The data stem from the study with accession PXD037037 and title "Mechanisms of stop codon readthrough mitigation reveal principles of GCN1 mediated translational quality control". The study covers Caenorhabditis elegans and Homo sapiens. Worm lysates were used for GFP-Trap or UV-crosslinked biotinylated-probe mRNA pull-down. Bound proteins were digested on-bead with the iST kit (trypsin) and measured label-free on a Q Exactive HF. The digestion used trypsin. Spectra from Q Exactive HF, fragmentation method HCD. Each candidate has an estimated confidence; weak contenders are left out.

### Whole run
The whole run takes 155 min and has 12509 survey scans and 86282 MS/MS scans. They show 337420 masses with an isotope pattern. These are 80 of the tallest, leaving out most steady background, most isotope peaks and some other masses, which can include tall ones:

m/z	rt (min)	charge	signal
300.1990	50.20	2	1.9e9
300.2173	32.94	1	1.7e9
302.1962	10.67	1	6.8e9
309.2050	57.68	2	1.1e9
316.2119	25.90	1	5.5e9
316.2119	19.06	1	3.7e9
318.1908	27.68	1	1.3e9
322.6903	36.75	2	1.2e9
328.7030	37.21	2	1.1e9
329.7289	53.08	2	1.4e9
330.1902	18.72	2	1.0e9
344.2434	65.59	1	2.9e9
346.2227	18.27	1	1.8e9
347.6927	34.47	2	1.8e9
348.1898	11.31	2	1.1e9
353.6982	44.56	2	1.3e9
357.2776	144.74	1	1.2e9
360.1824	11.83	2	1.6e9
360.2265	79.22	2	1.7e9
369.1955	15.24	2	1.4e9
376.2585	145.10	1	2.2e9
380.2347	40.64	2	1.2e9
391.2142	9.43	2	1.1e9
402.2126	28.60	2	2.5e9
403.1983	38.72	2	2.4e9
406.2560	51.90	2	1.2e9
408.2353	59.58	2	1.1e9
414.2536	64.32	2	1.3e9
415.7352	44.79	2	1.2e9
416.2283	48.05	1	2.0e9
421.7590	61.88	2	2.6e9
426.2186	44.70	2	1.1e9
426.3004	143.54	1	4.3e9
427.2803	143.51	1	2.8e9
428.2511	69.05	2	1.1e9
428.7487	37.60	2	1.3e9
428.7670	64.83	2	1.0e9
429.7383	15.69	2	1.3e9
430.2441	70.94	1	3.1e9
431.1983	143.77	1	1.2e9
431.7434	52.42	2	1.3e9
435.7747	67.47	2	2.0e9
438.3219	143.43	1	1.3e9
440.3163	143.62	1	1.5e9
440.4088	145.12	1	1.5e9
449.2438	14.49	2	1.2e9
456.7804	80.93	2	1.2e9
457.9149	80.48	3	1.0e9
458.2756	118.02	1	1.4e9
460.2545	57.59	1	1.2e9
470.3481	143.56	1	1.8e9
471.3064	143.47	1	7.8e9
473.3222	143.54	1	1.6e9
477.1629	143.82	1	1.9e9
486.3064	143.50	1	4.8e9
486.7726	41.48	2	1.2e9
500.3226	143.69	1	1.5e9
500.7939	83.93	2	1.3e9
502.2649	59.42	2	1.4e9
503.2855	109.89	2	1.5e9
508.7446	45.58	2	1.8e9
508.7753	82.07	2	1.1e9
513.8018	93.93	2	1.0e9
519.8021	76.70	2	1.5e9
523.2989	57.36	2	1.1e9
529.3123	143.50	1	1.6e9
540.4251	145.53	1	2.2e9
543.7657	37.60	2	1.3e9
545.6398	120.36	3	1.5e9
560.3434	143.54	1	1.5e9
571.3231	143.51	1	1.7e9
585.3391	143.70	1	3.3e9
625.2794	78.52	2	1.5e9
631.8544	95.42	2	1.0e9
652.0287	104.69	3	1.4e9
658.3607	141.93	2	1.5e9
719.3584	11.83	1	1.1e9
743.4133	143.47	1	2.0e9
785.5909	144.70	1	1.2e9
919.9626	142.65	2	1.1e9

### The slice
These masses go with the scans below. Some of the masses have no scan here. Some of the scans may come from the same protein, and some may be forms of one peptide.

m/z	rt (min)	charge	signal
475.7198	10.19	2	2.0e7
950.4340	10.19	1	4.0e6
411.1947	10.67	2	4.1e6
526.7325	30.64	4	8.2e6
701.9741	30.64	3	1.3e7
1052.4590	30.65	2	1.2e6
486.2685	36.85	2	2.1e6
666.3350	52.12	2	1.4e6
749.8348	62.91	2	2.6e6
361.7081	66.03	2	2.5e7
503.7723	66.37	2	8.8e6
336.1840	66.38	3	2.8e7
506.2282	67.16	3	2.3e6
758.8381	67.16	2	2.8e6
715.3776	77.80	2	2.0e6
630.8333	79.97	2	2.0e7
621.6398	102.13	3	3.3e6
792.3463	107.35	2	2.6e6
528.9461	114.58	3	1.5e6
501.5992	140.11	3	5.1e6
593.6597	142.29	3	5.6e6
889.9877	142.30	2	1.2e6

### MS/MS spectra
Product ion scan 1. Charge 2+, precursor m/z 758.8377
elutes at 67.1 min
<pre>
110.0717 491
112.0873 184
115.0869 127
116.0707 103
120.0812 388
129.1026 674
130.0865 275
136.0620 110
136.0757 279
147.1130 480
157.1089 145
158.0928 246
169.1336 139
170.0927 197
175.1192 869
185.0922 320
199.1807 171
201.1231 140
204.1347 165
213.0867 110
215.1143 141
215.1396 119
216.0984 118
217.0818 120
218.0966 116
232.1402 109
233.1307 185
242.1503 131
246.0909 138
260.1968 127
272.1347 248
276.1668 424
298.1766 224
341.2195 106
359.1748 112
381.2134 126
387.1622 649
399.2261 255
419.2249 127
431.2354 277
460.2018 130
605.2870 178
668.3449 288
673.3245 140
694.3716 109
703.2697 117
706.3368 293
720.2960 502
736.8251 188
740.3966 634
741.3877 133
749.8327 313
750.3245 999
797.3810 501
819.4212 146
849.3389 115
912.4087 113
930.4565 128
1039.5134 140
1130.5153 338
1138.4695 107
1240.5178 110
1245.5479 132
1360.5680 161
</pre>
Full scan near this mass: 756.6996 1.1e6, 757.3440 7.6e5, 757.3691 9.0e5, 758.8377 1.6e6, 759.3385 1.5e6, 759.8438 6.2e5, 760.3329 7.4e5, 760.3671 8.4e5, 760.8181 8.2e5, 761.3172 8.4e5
Putative peptide: RDDAFDETTSFGR
Confidence: 0.99
Ion assignments: 175.1192 (y1+) | 232.1402 (y2+) | 797.3810 (y7+) | 912.4087 (y8+) | 1130.5153 (y10+) | 1245.5479 (y11+) | 1360.5680 (y12+) | 272.1347 (b2+) | 387.1622 (b3+) | 720.2960 (b6+) | 849.3389 (b7+) | 1138.4695 (b10+) | 157.1089 (y1-H2O+) | 158.0928 (y1-NH3+) | 215.1143 (y2-NH3+) | 703.2697 (b6-NH3+) | 749.8327 (precursor-H2O++) | 750.3245 (precursor-NH3++) | 112.0873 (Imm-R-NH3) | 120.0812 (Imm-F)

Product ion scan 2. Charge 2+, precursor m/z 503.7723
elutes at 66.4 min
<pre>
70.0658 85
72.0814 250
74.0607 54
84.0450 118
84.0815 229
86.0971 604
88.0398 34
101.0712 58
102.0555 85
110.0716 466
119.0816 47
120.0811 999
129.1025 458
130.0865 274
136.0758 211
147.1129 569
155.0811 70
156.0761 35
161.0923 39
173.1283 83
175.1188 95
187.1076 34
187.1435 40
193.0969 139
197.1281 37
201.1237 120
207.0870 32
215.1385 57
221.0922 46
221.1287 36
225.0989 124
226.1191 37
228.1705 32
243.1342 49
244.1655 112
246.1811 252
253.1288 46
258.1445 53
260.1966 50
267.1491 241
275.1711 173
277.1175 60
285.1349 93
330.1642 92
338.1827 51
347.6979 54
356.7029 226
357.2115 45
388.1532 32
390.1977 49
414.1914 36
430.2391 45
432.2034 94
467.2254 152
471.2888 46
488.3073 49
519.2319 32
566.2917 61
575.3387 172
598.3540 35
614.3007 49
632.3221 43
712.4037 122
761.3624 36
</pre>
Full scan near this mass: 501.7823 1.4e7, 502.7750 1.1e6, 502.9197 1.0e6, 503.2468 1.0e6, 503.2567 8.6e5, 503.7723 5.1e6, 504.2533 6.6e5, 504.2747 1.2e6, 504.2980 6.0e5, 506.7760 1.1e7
Putative peptide: FFHSLEVK
Confidence: 0.99
Ion assignments: 147.1129 (y1+) | 246.1811 (y2+) | 488.3073 (y4+) | 575.3387 (y5+) | 712.4037 (y6+) | 356.7029 (y6++) | 430.2391 (y7++) | 432.2034 (b3+) | 519.2319 (b4+) | 632.3221 (b5+) | 761.3624 (b6+) | 129.1025 (y1-H2O+) | 130.0865 (y1-NH3+) | 228.1705 (y2-H2O+) | 357.2115 (y3-H2O+) | 347.6979 (y6-H2O++) | 414.1914 (b3-H2O+) | 267.1491 (a2+) | 173.1283 (internal SL-CO) | 201.1237 (internal SL) | 207.0870 (internal HS-H2O) | 215.1385 (internal LE-CO) | 225.0989 (internal HS) | 243.1342 (internal LE) | 285.1349 (internal FH) | 330.1642 (internal SLE) | 338.1827 (internal HSL) | 467.2254 (internal HSLE) | 72.0814 (Imm-V) | 84.0450 (Imm-E-H2O) | 84.0815 (Imm-K-NH3) | 86.0971 (Imm-L/I) | 102.0555 (Imm-E) | 110.0716 (Imm-H) | 120.0811 (Imm-F)

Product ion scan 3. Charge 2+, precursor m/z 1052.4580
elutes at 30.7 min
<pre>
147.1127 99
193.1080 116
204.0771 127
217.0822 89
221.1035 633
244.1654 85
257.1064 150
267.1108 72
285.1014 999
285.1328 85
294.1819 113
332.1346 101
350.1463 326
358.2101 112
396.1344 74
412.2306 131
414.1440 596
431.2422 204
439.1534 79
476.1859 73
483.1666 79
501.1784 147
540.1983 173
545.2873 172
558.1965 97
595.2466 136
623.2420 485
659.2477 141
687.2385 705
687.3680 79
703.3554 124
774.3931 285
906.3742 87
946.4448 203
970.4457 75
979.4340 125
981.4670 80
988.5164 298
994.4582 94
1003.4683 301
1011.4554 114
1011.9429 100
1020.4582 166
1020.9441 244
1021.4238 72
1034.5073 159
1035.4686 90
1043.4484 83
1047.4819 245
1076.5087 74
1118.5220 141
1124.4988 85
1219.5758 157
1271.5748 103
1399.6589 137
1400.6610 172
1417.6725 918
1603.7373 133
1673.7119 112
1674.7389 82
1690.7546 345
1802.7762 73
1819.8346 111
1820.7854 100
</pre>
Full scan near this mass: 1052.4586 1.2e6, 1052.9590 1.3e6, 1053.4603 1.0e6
Putative peptide: M(+15.99)HESGEPTTATGDASANHFK
Confidence: 0.99
Ion assignments: 147.1127 (y1+) | 294.1819 (y2+) | 431.2422 (y3+) | 545.2873 (y4+) | 703.3554 (y6+) | 774.3931 (y7+) | 946.4448 (y9+) | 1047.4819 (y10+) | 1118.5220 (y11+) | 1219.5758 (y12+) | 1417.6725 (y14+) | 1603.7373 (y16+) | 1690.7546 (y17+) | 1819.8346 (y18+) | 285.1014 (b2+) | 414.1440 (b3+) | 501.1784 (b4+) | 558.1965 (b5+) | 687.2385 (b6+) | 1399.6589 (y14-H2O+) | 1400.6610 (y14-NH3+) | 1673.7119 (y17-NH3+) | 1802.7762 (y18-NH3+) | 221.1035 (b2-CH4SO+) | 350.1463 (b3-CH4SO+) | 396.1344 (b3-H2O+) | 483.1666 (b4-H2O+) | 623.2420 (b6-CH4SO+) | 257.1064 (a2+) | 659.2477 (a6+) | 1020.4582 (precursor-CH4SO++) | 1043.4484 (precursor-H2O++) | 217.0822 (internal ES) | 267.1108 (internal HE) | 285.1328 (internal HF)

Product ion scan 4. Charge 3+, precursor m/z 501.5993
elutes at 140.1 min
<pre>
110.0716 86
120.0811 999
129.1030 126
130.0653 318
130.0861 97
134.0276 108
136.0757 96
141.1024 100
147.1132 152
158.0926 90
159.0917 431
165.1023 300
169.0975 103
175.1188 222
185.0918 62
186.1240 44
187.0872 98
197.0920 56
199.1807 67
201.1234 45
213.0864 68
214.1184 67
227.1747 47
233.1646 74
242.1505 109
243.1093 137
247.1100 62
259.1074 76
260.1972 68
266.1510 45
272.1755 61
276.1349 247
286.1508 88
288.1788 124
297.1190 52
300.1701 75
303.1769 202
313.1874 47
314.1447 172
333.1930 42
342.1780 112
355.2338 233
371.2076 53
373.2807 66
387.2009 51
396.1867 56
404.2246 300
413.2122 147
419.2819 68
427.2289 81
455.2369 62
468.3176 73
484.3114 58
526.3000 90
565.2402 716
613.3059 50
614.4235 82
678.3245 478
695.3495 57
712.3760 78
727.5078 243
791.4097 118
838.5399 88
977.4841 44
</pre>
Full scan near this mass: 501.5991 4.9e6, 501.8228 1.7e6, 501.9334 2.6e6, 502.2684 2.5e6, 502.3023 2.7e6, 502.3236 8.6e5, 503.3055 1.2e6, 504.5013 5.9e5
Putative peptide: no reliable match

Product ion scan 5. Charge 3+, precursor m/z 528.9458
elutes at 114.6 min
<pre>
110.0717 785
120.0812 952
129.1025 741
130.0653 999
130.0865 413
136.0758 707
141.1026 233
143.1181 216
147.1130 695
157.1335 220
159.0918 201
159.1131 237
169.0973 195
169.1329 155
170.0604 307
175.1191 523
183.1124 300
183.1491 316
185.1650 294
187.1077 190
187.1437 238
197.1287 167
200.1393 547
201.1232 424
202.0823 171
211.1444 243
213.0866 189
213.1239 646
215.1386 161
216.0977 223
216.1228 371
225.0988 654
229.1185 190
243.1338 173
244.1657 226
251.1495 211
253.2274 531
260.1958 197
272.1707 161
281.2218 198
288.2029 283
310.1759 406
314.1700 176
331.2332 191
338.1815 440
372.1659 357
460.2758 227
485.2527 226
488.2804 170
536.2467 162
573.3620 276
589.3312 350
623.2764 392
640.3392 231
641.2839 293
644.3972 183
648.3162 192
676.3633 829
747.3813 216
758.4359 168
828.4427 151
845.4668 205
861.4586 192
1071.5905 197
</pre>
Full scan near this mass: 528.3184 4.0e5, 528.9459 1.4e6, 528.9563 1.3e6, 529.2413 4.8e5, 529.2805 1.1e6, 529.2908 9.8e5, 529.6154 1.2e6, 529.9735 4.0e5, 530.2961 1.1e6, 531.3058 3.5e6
Putative peptide: SHLSESVSNALEALK
Confidence: 0.99
Ion assignments: 147.1130 (y1+) | 260.1958 (y2+) | 331.2332 (y3+) | 460.2758 (y4+) | 573.3620 (y5+) | 644.3972 (y6+) | 758.4359 (y7+) | 845.4668 (y8+) | 225.0988 (b2+) | 338.1815 (b3+) | 641.2839 (b6+) | 129.1025 (y1-H2O+) | 130.0865 (y1-NH3+) | 828.4427 (y8-NH3+) | 536.2467 (b5-H2O+) | 623.2764 (b6-H2O+) | 314.1700 (internal ALE) | 110.0717 (Imm-H)

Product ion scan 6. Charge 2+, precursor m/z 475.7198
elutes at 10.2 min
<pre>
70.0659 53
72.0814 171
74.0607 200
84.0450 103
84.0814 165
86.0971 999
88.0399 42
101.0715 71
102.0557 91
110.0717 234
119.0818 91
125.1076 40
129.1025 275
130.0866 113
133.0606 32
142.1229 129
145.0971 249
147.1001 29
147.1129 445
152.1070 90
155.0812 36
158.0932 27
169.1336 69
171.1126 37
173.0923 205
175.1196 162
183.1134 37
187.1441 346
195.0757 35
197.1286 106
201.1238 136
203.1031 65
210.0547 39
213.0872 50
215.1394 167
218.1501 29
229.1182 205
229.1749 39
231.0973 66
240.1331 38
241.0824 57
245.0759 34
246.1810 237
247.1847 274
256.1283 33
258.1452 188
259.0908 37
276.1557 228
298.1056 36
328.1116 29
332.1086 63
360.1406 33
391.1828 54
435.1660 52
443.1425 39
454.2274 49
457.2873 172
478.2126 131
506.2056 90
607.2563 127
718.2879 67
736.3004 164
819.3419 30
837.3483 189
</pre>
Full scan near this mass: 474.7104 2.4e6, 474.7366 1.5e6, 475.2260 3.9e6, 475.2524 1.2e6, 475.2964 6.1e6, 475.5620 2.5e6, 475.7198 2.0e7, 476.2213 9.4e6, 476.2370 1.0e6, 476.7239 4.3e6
Putative peptide: LTEESDEK
Confidence: 0.99
Ion assignments: 147.1129 (y1+) | 276.1557 (y2+) | 391.1828 (y3+) | 478.2126 (y4+) | 607.2563 (y5+) | 736.3004 (y6+) | 837.3483 (y7+) | 215.1394 (b2+) | 129.1025 (y1-H2O+) | 130.0866 (y1-NH3+) | 258.1452 (y2-H2O+) | 231.0973 (y4-NH3++) | 718.2879 (y6-H2O+) | 360.1406 (y6-NH3++) | 819.3419 (y7-H2O+) | 197.1286 (b2-H2O+) | 187.1441 (a2+) | 241.0824 (internal EE-H2O) | 245.0759 (internal DE) | 259.0908 (internal EE) | 332.1086 (internal ESD) | 74.0607 (Imm-T) | 84.0450 (Imm-E-H2O) | 84.0814 (Imm-K-NH3) | 86.0971 (Imm-L/I) | 88.0399 (Imm-D) | 102.0557 (Imm-E)

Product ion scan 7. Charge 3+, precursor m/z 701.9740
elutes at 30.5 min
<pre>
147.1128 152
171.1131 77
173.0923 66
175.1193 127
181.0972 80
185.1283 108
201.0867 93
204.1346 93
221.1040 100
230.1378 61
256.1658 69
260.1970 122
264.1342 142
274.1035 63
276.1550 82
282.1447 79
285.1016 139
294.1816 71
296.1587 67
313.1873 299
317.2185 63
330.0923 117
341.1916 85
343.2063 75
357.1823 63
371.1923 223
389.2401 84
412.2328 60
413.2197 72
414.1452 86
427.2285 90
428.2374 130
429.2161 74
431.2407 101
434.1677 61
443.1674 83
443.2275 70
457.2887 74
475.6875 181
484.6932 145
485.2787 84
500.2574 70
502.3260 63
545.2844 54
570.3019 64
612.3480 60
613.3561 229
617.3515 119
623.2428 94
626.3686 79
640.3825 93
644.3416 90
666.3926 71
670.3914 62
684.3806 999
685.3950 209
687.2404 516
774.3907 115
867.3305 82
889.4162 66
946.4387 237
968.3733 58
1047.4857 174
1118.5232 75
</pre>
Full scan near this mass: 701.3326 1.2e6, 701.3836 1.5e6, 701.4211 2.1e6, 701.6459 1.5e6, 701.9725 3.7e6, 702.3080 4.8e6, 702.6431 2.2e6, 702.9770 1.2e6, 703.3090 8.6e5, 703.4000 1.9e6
Same neutral mass as scan 3, at another charge and at about the same time. Shared peaks include scan 3's y1+, y2+, y3+, y4+, y7+, y9+, y10+ and y11+.
Putative peptide: M(+15.99)HESGEPTTATGDASANHFK
Confidence: 0.99
Ion assignments: 147.1128 (y1+) | 294.1816 (y2+) | 431.2407 (y3+) | 545.2844 (y4+) | 774.3907 (y7+) | 889.4162 (y8+) | 946.4387 (y9+) | 1047.4857 (y10+) | 1118.5232 (y11+) | 285.1016 (b2+) | 414.1452 (b3+) | 687.2404 (b6+) | 221.1040 (b2-CH4SO+) | 623.2428 (b6-CH4SO+) | 867.3305 (b8-H2O+) | 434.1677 (b8-H2O++) | 968.3733 (b9-H2O+) | 484.6932 (b9-H2O++) | 274.1035 (internal ESG) | 371.1923 (internal PTTA)

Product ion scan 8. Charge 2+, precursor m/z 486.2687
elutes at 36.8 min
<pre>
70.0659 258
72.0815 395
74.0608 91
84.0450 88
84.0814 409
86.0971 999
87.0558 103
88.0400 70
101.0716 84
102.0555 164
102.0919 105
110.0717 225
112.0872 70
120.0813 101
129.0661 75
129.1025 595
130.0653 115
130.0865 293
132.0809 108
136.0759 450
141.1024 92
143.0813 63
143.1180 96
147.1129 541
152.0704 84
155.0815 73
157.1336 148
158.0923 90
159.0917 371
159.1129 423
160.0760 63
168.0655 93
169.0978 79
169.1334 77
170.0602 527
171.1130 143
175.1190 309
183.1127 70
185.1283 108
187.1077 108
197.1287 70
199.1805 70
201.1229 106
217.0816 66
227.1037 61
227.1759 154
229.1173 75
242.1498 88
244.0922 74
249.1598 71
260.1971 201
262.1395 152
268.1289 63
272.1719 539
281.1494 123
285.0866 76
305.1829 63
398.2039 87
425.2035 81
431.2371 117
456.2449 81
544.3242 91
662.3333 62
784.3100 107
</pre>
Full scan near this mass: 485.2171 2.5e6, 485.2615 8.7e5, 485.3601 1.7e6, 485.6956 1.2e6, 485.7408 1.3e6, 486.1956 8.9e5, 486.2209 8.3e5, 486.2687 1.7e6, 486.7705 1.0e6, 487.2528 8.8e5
Putative peptide: LANEIANAR
Confidence: 0.75
Ion assignments: 175.1190 (y1+) | 431.2371 (y4+) | 544.3242 (y5+) | 185.1283 (b2+) | 158.0923 (y1-NH3+) | 157.1336 (a2+) | 84.0450 (Imm-E-H2O) | 86.0971 (Imm-L/I) | 87.0558 (Imm-N) | 102.0555 (Imm-E) | 112.0872 (Imm-R-NH3)

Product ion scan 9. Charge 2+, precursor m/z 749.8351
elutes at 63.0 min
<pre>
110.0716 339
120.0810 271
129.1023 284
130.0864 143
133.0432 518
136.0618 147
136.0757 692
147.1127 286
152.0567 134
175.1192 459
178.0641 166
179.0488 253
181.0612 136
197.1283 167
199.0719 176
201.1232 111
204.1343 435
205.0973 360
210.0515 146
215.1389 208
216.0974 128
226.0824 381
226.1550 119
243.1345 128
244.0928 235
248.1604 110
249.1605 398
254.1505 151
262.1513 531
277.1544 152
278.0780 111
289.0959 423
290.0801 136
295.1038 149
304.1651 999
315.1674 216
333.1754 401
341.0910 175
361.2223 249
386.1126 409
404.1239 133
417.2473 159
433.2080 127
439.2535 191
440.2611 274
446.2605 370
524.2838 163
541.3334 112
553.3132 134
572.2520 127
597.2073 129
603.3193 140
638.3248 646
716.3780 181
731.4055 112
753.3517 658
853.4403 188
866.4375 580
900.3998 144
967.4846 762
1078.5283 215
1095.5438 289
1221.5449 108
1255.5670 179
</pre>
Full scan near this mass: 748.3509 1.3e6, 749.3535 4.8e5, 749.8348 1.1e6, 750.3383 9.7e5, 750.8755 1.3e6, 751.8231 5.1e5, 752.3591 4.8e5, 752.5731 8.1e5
Putative peptide: ENC(+57.02)QTLDNYVSR
Confidence: 0.99
Ion assignments: 175.1192 (y1+) | 262.1513 (y2+) | 361.2223 (y3+) | 524.2838 (y4+) | 638.3248 (y5+) | 753.3517 (y6+) | 866.4375 (y7+) | 967.4846 (y8+) | 1095.5438 (y9+) | 1255.5670 (y10+) | 244.0928 (b2+) | 404.1239 (b3+) | 226.0824 (b2-H2O+) | 386.1126 (b3-H2O+) | 216.0974 (a2+) | 133.0432 (Imm-C(cam)) | 136.0757 (Imm-Y)

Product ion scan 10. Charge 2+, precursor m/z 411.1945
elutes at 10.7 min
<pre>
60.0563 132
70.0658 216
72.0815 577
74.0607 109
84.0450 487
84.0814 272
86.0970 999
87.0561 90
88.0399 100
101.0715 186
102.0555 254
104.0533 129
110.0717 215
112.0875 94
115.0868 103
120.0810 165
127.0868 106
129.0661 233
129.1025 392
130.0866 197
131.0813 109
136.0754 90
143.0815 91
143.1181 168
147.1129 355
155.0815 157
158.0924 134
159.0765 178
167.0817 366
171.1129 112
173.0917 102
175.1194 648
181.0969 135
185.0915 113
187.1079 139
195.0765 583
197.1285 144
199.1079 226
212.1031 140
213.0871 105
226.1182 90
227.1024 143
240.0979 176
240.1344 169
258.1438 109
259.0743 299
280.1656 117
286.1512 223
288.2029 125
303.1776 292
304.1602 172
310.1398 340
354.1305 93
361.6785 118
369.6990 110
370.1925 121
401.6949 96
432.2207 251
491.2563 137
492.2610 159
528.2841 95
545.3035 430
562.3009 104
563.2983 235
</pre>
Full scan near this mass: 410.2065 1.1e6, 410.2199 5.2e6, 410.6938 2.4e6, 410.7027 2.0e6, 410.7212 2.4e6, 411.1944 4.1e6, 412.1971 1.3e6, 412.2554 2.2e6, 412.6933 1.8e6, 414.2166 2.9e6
Putative peptide: no confident match

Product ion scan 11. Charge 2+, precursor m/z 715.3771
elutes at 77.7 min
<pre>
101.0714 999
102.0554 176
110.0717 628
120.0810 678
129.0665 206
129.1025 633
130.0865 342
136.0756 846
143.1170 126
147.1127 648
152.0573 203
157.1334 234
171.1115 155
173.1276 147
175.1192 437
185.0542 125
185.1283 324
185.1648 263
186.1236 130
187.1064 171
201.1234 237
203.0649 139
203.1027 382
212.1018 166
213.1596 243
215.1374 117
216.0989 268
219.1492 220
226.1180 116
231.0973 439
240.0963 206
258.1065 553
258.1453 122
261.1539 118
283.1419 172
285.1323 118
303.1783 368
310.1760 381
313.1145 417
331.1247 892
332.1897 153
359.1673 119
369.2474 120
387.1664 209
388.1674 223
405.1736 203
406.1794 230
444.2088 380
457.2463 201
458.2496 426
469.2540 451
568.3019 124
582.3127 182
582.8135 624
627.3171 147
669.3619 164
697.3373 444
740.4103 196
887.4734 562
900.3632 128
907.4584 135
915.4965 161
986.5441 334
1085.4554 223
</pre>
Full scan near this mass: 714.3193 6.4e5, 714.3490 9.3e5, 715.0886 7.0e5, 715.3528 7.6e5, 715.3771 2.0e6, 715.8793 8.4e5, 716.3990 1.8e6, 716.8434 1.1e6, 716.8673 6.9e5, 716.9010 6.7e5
Putative peptide: DSQLVFATVHANK
Confidence: 0.99
Ion assignments: 147.1127 (y1+) | 261.1539 (y2+) | 332.1897 (y3+) | 469.2540 (y4+) | 669.3619 (y6+) | 740.4103 (y7+) | 887.4734 (y8+) | 986.5441 (y9+) | 203.0649 (b2+) | 331.1247 (b3+) | 444.2088 (b4+) | 129.1025 (y1-H2O+) | 130.0865 (y1-NH3+) | 185.0542 (b2-H2O+) | 313.1145 (b3-H2O+) | 101.0714 (Imm-Q) | 110.0717 (Imm-H) | 120.0810 (Imm-F)

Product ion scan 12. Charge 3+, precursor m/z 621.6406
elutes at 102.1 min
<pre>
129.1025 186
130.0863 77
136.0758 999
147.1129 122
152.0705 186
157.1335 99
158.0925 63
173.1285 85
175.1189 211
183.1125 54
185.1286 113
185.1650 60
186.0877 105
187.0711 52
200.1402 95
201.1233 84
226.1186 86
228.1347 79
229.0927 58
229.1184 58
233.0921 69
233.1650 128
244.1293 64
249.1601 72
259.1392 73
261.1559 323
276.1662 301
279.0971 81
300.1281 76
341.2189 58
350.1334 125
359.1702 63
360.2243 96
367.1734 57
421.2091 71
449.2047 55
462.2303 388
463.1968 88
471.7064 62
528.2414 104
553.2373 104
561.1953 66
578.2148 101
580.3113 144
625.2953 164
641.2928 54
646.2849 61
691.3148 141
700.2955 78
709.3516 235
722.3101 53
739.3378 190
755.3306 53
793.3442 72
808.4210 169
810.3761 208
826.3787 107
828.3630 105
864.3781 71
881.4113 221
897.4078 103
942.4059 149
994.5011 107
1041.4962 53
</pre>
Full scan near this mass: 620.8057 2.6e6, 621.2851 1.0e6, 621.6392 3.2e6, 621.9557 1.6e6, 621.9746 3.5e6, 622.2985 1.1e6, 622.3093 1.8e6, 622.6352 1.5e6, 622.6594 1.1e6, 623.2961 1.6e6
Putative peptide: TQHGEFQNLVEGYVNK
Confidence: 0.99
Ion assignments: 147.1129 (y1+) | 261.1559 (y2+) | 360.2243 (y3+) | 580.3113 (y5+) | 709.3516 (y6+) | 808.4210 (y7+) | 367.1734 (b3+) | 553.2373 (b5+) | 828.3630 (b7+) | 942.4059 (b8+) | 471.7064 (b8++) | 129.1025 (y1-H2O+) | 130.0863 (y1-NH3+) | 244.1293 (y2-NH3+) | 463.1968 (b8-NH3++) | 350.1334 (internal EGY) | 449.2047 (internal VEGY) | 136.0758 (Imm-Y)

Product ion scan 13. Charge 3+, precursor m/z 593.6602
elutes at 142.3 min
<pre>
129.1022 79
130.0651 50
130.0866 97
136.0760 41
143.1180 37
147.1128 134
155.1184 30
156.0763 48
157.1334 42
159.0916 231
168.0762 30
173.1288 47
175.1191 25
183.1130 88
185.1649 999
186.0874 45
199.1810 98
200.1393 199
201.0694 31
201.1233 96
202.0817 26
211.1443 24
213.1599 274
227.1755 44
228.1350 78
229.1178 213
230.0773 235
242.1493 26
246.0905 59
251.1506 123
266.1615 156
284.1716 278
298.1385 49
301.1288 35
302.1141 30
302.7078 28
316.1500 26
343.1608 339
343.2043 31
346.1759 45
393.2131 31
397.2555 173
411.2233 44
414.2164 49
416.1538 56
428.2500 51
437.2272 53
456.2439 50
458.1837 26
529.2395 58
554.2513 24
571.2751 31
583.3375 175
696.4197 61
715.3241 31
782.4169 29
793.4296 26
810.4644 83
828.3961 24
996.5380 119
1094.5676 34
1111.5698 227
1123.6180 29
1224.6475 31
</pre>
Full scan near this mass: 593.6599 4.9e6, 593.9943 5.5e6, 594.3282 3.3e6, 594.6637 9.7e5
Putative peptide: VILDNIDWNLWLHK
Confidence: 0.99
Ion assignments: 147.1128 (y1+) | 284.1716 (y2+) | 397.2555 (y3+) | 583.3375 (y4+) | 696.4197 (y5+) | 810.4644 (y6+) | 996.5380 (y7+) | 1111.5698 (y8+) | 1224.6475 (y9+) | 213.1599 (b2+) | 129.1022 (y1-H2O+) | 130.0866 (y1-NH3+) | 266.1615 (y2-H2O+) | 793.4296 (y6-NH3+) | 185.1649 (a2+) | 199.1810 (internal IL-CO) | 200.1393 (internal NI-CO) | 201.1233 (internal LD-CO) | 202.0817 (internal DN-CO) | 227.1755 (internal IL) | 228.1350 (internal NI) | 229.1178 (internal LD) | 230.0773 (internal DN) | 251.1506 (internal LH) | 301.1288 (internal WN) | 302.1141 (internal DW) | 343.1608 (internal LDN) | 414.2164 (internal WNL) | 416.1538 (internal DWN) | 437.2272 (internal WLH) | 456.2439 (internal ILDN) | 529.2395 (internal NIDW) | 159.0916 (Imm-W)

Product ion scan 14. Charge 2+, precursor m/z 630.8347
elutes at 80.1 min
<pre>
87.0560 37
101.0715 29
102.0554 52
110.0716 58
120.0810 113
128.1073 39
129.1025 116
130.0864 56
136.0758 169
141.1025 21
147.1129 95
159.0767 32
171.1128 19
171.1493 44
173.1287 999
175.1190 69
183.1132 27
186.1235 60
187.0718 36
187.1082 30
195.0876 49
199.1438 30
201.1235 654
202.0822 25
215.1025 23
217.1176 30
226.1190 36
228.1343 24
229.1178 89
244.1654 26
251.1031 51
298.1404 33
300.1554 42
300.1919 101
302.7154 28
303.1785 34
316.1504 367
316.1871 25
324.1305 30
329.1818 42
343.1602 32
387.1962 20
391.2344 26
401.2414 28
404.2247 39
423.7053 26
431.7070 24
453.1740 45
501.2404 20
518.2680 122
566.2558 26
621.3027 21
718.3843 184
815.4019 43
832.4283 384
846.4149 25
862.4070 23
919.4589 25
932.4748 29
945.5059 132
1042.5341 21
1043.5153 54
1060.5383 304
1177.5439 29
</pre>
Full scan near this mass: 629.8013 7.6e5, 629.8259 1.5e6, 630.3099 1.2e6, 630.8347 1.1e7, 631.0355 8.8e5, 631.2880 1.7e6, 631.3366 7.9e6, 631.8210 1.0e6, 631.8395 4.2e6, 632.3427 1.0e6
Putative peptide: SIDINSLNTGAR
Confidence: 0.99
Ion assignments: 175.1190 (y1+) | 303.1785 (y3+) | 404.2247 (y4+) | 518.2680 (y5+) | 718.3843 (y7+) | 832.4283 (y8+) | 945.5059 (y9+) | 1060.5383 (y10+) | 201.1235 (b2+) | 316.1504 (b3+) | 387.1962 (y4-NH3+) | 501.2404 (y5-NH3+) | 815.4019 (y8-NH3+) | 1042.5341 (y10-H2O+) | 1043.5153 (y10-NH3+) | 183.1132 (b2-H2O+) | 298.1404 (b3-H2O+) | 173.1287 (a2+) | 159.0767 (internal TG) | 202.0822 (internal NS) | 228.1343 (internal IN) | 229.1178 (internal ID) | 329.1818 (internal LNT) | 343.1602 (internal DIN) | 87.0560 (Imm-N)
Further peaks fit a co-eluting peptide: GHEELTGEDYNVEEEGDRAPFK/4 at m/z 631.03, with 147.1129 (y1+) | 195.0876 (b2+) | 324.1305 (b3+) | 391.2344 (y3+) | 453.1740 (b4+) | 566.2558 (b5+) | 919.4589 (y8+) | 1177.5439 (y10+)

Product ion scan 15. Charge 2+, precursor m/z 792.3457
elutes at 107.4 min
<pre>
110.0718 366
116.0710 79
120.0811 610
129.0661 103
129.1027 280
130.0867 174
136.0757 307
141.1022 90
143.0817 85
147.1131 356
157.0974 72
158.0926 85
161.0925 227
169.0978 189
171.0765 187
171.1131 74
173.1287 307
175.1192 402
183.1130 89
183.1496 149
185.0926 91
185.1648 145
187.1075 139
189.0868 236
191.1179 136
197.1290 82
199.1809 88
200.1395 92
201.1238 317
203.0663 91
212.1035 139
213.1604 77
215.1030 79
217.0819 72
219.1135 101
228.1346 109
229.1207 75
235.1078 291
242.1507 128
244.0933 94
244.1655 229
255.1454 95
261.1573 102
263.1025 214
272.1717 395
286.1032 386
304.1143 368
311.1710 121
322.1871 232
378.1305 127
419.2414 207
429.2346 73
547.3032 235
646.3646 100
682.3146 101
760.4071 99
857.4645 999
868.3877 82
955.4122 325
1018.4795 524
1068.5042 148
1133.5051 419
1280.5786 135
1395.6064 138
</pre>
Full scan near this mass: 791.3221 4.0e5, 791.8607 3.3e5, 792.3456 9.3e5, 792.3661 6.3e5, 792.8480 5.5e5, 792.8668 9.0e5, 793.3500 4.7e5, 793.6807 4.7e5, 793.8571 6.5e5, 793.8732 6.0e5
Putative peptide: TSDFDC(+57.02)PN(+0.98)VQFPR
Confidence: 0.45
Ion assignments: 175.1192 (y1+) | 272.1717 (y2+) | 419.2414 (y3+) | 547.3032 (y4+) | 646.3646 (y5+) | 1018.4795 (y8+) | 1133.5051 (y9+) | 1280.5786 (y10+) | 1395.6064 (y11+) | 189.0868 (b2+) | 304.1143 (b3+) | 158.0926 (y1-NH3+) | 255.1454 (y2-NH3+) | 171.0765 (b2-H2O+) | 286.1032 (b3-H2O+) | 161.0925 (a2+) | 378.1305 (internal DFD) | 120.0811 (Imm-F)

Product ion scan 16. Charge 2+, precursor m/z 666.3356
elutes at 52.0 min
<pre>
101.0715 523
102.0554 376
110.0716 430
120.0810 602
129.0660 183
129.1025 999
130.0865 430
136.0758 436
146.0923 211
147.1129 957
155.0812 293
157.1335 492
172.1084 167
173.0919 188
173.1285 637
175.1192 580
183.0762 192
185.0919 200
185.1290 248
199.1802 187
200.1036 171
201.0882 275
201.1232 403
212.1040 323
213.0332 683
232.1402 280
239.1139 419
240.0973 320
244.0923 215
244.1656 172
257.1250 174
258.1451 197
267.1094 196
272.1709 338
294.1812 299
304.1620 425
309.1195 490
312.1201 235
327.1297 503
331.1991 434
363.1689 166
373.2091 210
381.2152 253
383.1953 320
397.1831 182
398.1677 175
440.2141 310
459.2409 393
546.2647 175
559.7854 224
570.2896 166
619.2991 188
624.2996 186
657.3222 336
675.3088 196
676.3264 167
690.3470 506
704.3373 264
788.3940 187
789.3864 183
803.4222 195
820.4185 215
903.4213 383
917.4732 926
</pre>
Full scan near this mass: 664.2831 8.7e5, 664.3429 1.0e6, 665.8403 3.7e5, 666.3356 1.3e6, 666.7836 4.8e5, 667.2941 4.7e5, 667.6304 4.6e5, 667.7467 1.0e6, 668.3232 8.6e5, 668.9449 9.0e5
Putative peptide: QQSAPPVFESNK
Confidence: 0.90
Ion assignments: 147.1129 (y1+) | 624.2996 (y5+) | 820.4185 (y7+) | 917.4732 (y8+) | 459.2409 (y8++) | 257.1250 (b2+) | 129.1025 (y1-H2O+) | 130.0865 (y1-NH3+) | 239.1139 (b2-H2O+) | 240.0973 (b2-NH3+) | 327.1297 (b3-NH3+) | 397.1831 (b4-H2O+) | 398.1677 (b4-NH3+) | 101.0715 (a1+) | 657.3222 (precursor-H2O++) | 294.1812 (internal PPV) | 570.2896 (internal PPVFE) | 102.0554 (Imm-E) | 120.0810 (Imm-F)

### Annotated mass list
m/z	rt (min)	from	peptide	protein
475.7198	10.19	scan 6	LTEESDEK	rpt-6
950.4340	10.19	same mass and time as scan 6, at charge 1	LTEESDEK	rpt-6
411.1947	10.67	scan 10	unknown	-
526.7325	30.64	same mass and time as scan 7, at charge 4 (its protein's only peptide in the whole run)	M(+15.99)HESGEPTTATGDASANHFK	Mitochondrial ornithine transporter 1 (Q10050) (rests on one peptide)
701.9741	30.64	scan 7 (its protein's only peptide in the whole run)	M(+15.99)HESGEPTTATGDASANHFK	Mitochondrial ornithine transporter 1 (Q10050) (rests on one peptide)
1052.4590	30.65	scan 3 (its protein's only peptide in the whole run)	M(+15.99)HESGEPTTATGDASANHFK	Mitochondrial ornithine transporter 1 (Q10050) (rests on one peptide)
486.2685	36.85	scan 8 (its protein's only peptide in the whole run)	LANEIANAR (uncertain)	zoo-1, if the peptide is right (rests on one peptide)
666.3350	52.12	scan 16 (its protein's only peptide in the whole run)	QQSAPPVFESNK	Non-structural maintenance of chromosomes element 4 (Q19805) (rests on one peptide)
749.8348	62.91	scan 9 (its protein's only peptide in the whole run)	ENC(+57.02)QTLDNYVSR	memb-1 (rests on one peptide)
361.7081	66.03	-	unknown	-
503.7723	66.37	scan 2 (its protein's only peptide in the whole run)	FFHSLEVK	rer-1 (rests on one peptide)
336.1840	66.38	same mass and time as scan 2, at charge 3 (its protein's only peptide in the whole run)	FFHSLEVK	rer-1 (rests on one peptide)
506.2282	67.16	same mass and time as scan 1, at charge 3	RDDAFDETTSFGR	C29F3.7
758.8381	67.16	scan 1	RDDAFDETTSFGR	C29F3.7
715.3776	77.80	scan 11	DSQLVFATVHANK	gpa-7
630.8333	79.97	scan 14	SIDINSLNTGAR	rpt-6
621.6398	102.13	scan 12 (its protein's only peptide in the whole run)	TQHGEFQNLVEGYVNK	pkhm-2 (rests on one peptide)
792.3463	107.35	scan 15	TSDFDC(+57.02)PN(+0.98)VQFPR (only a guess)	phat-7, if the peptide is right
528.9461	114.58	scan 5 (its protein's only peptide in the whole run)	SHLSESVSNALEALK	bpnt-1 (rests on one peptide)
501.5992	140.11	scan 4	unknown	-
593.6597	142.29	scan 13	VILDNIDWNLWLHK	ltah-1.1
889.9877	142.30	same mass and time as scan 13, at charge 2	VILDNIDWNLWLHK	ltah-1.1

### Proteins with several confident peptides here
- Scans 6 and 14: 2 peptides of 26S proteasome regulatory subunit 8 (rpt-6, Q9XTT9). These scans cover residues 21-28 and 112-123 of its 416 residues.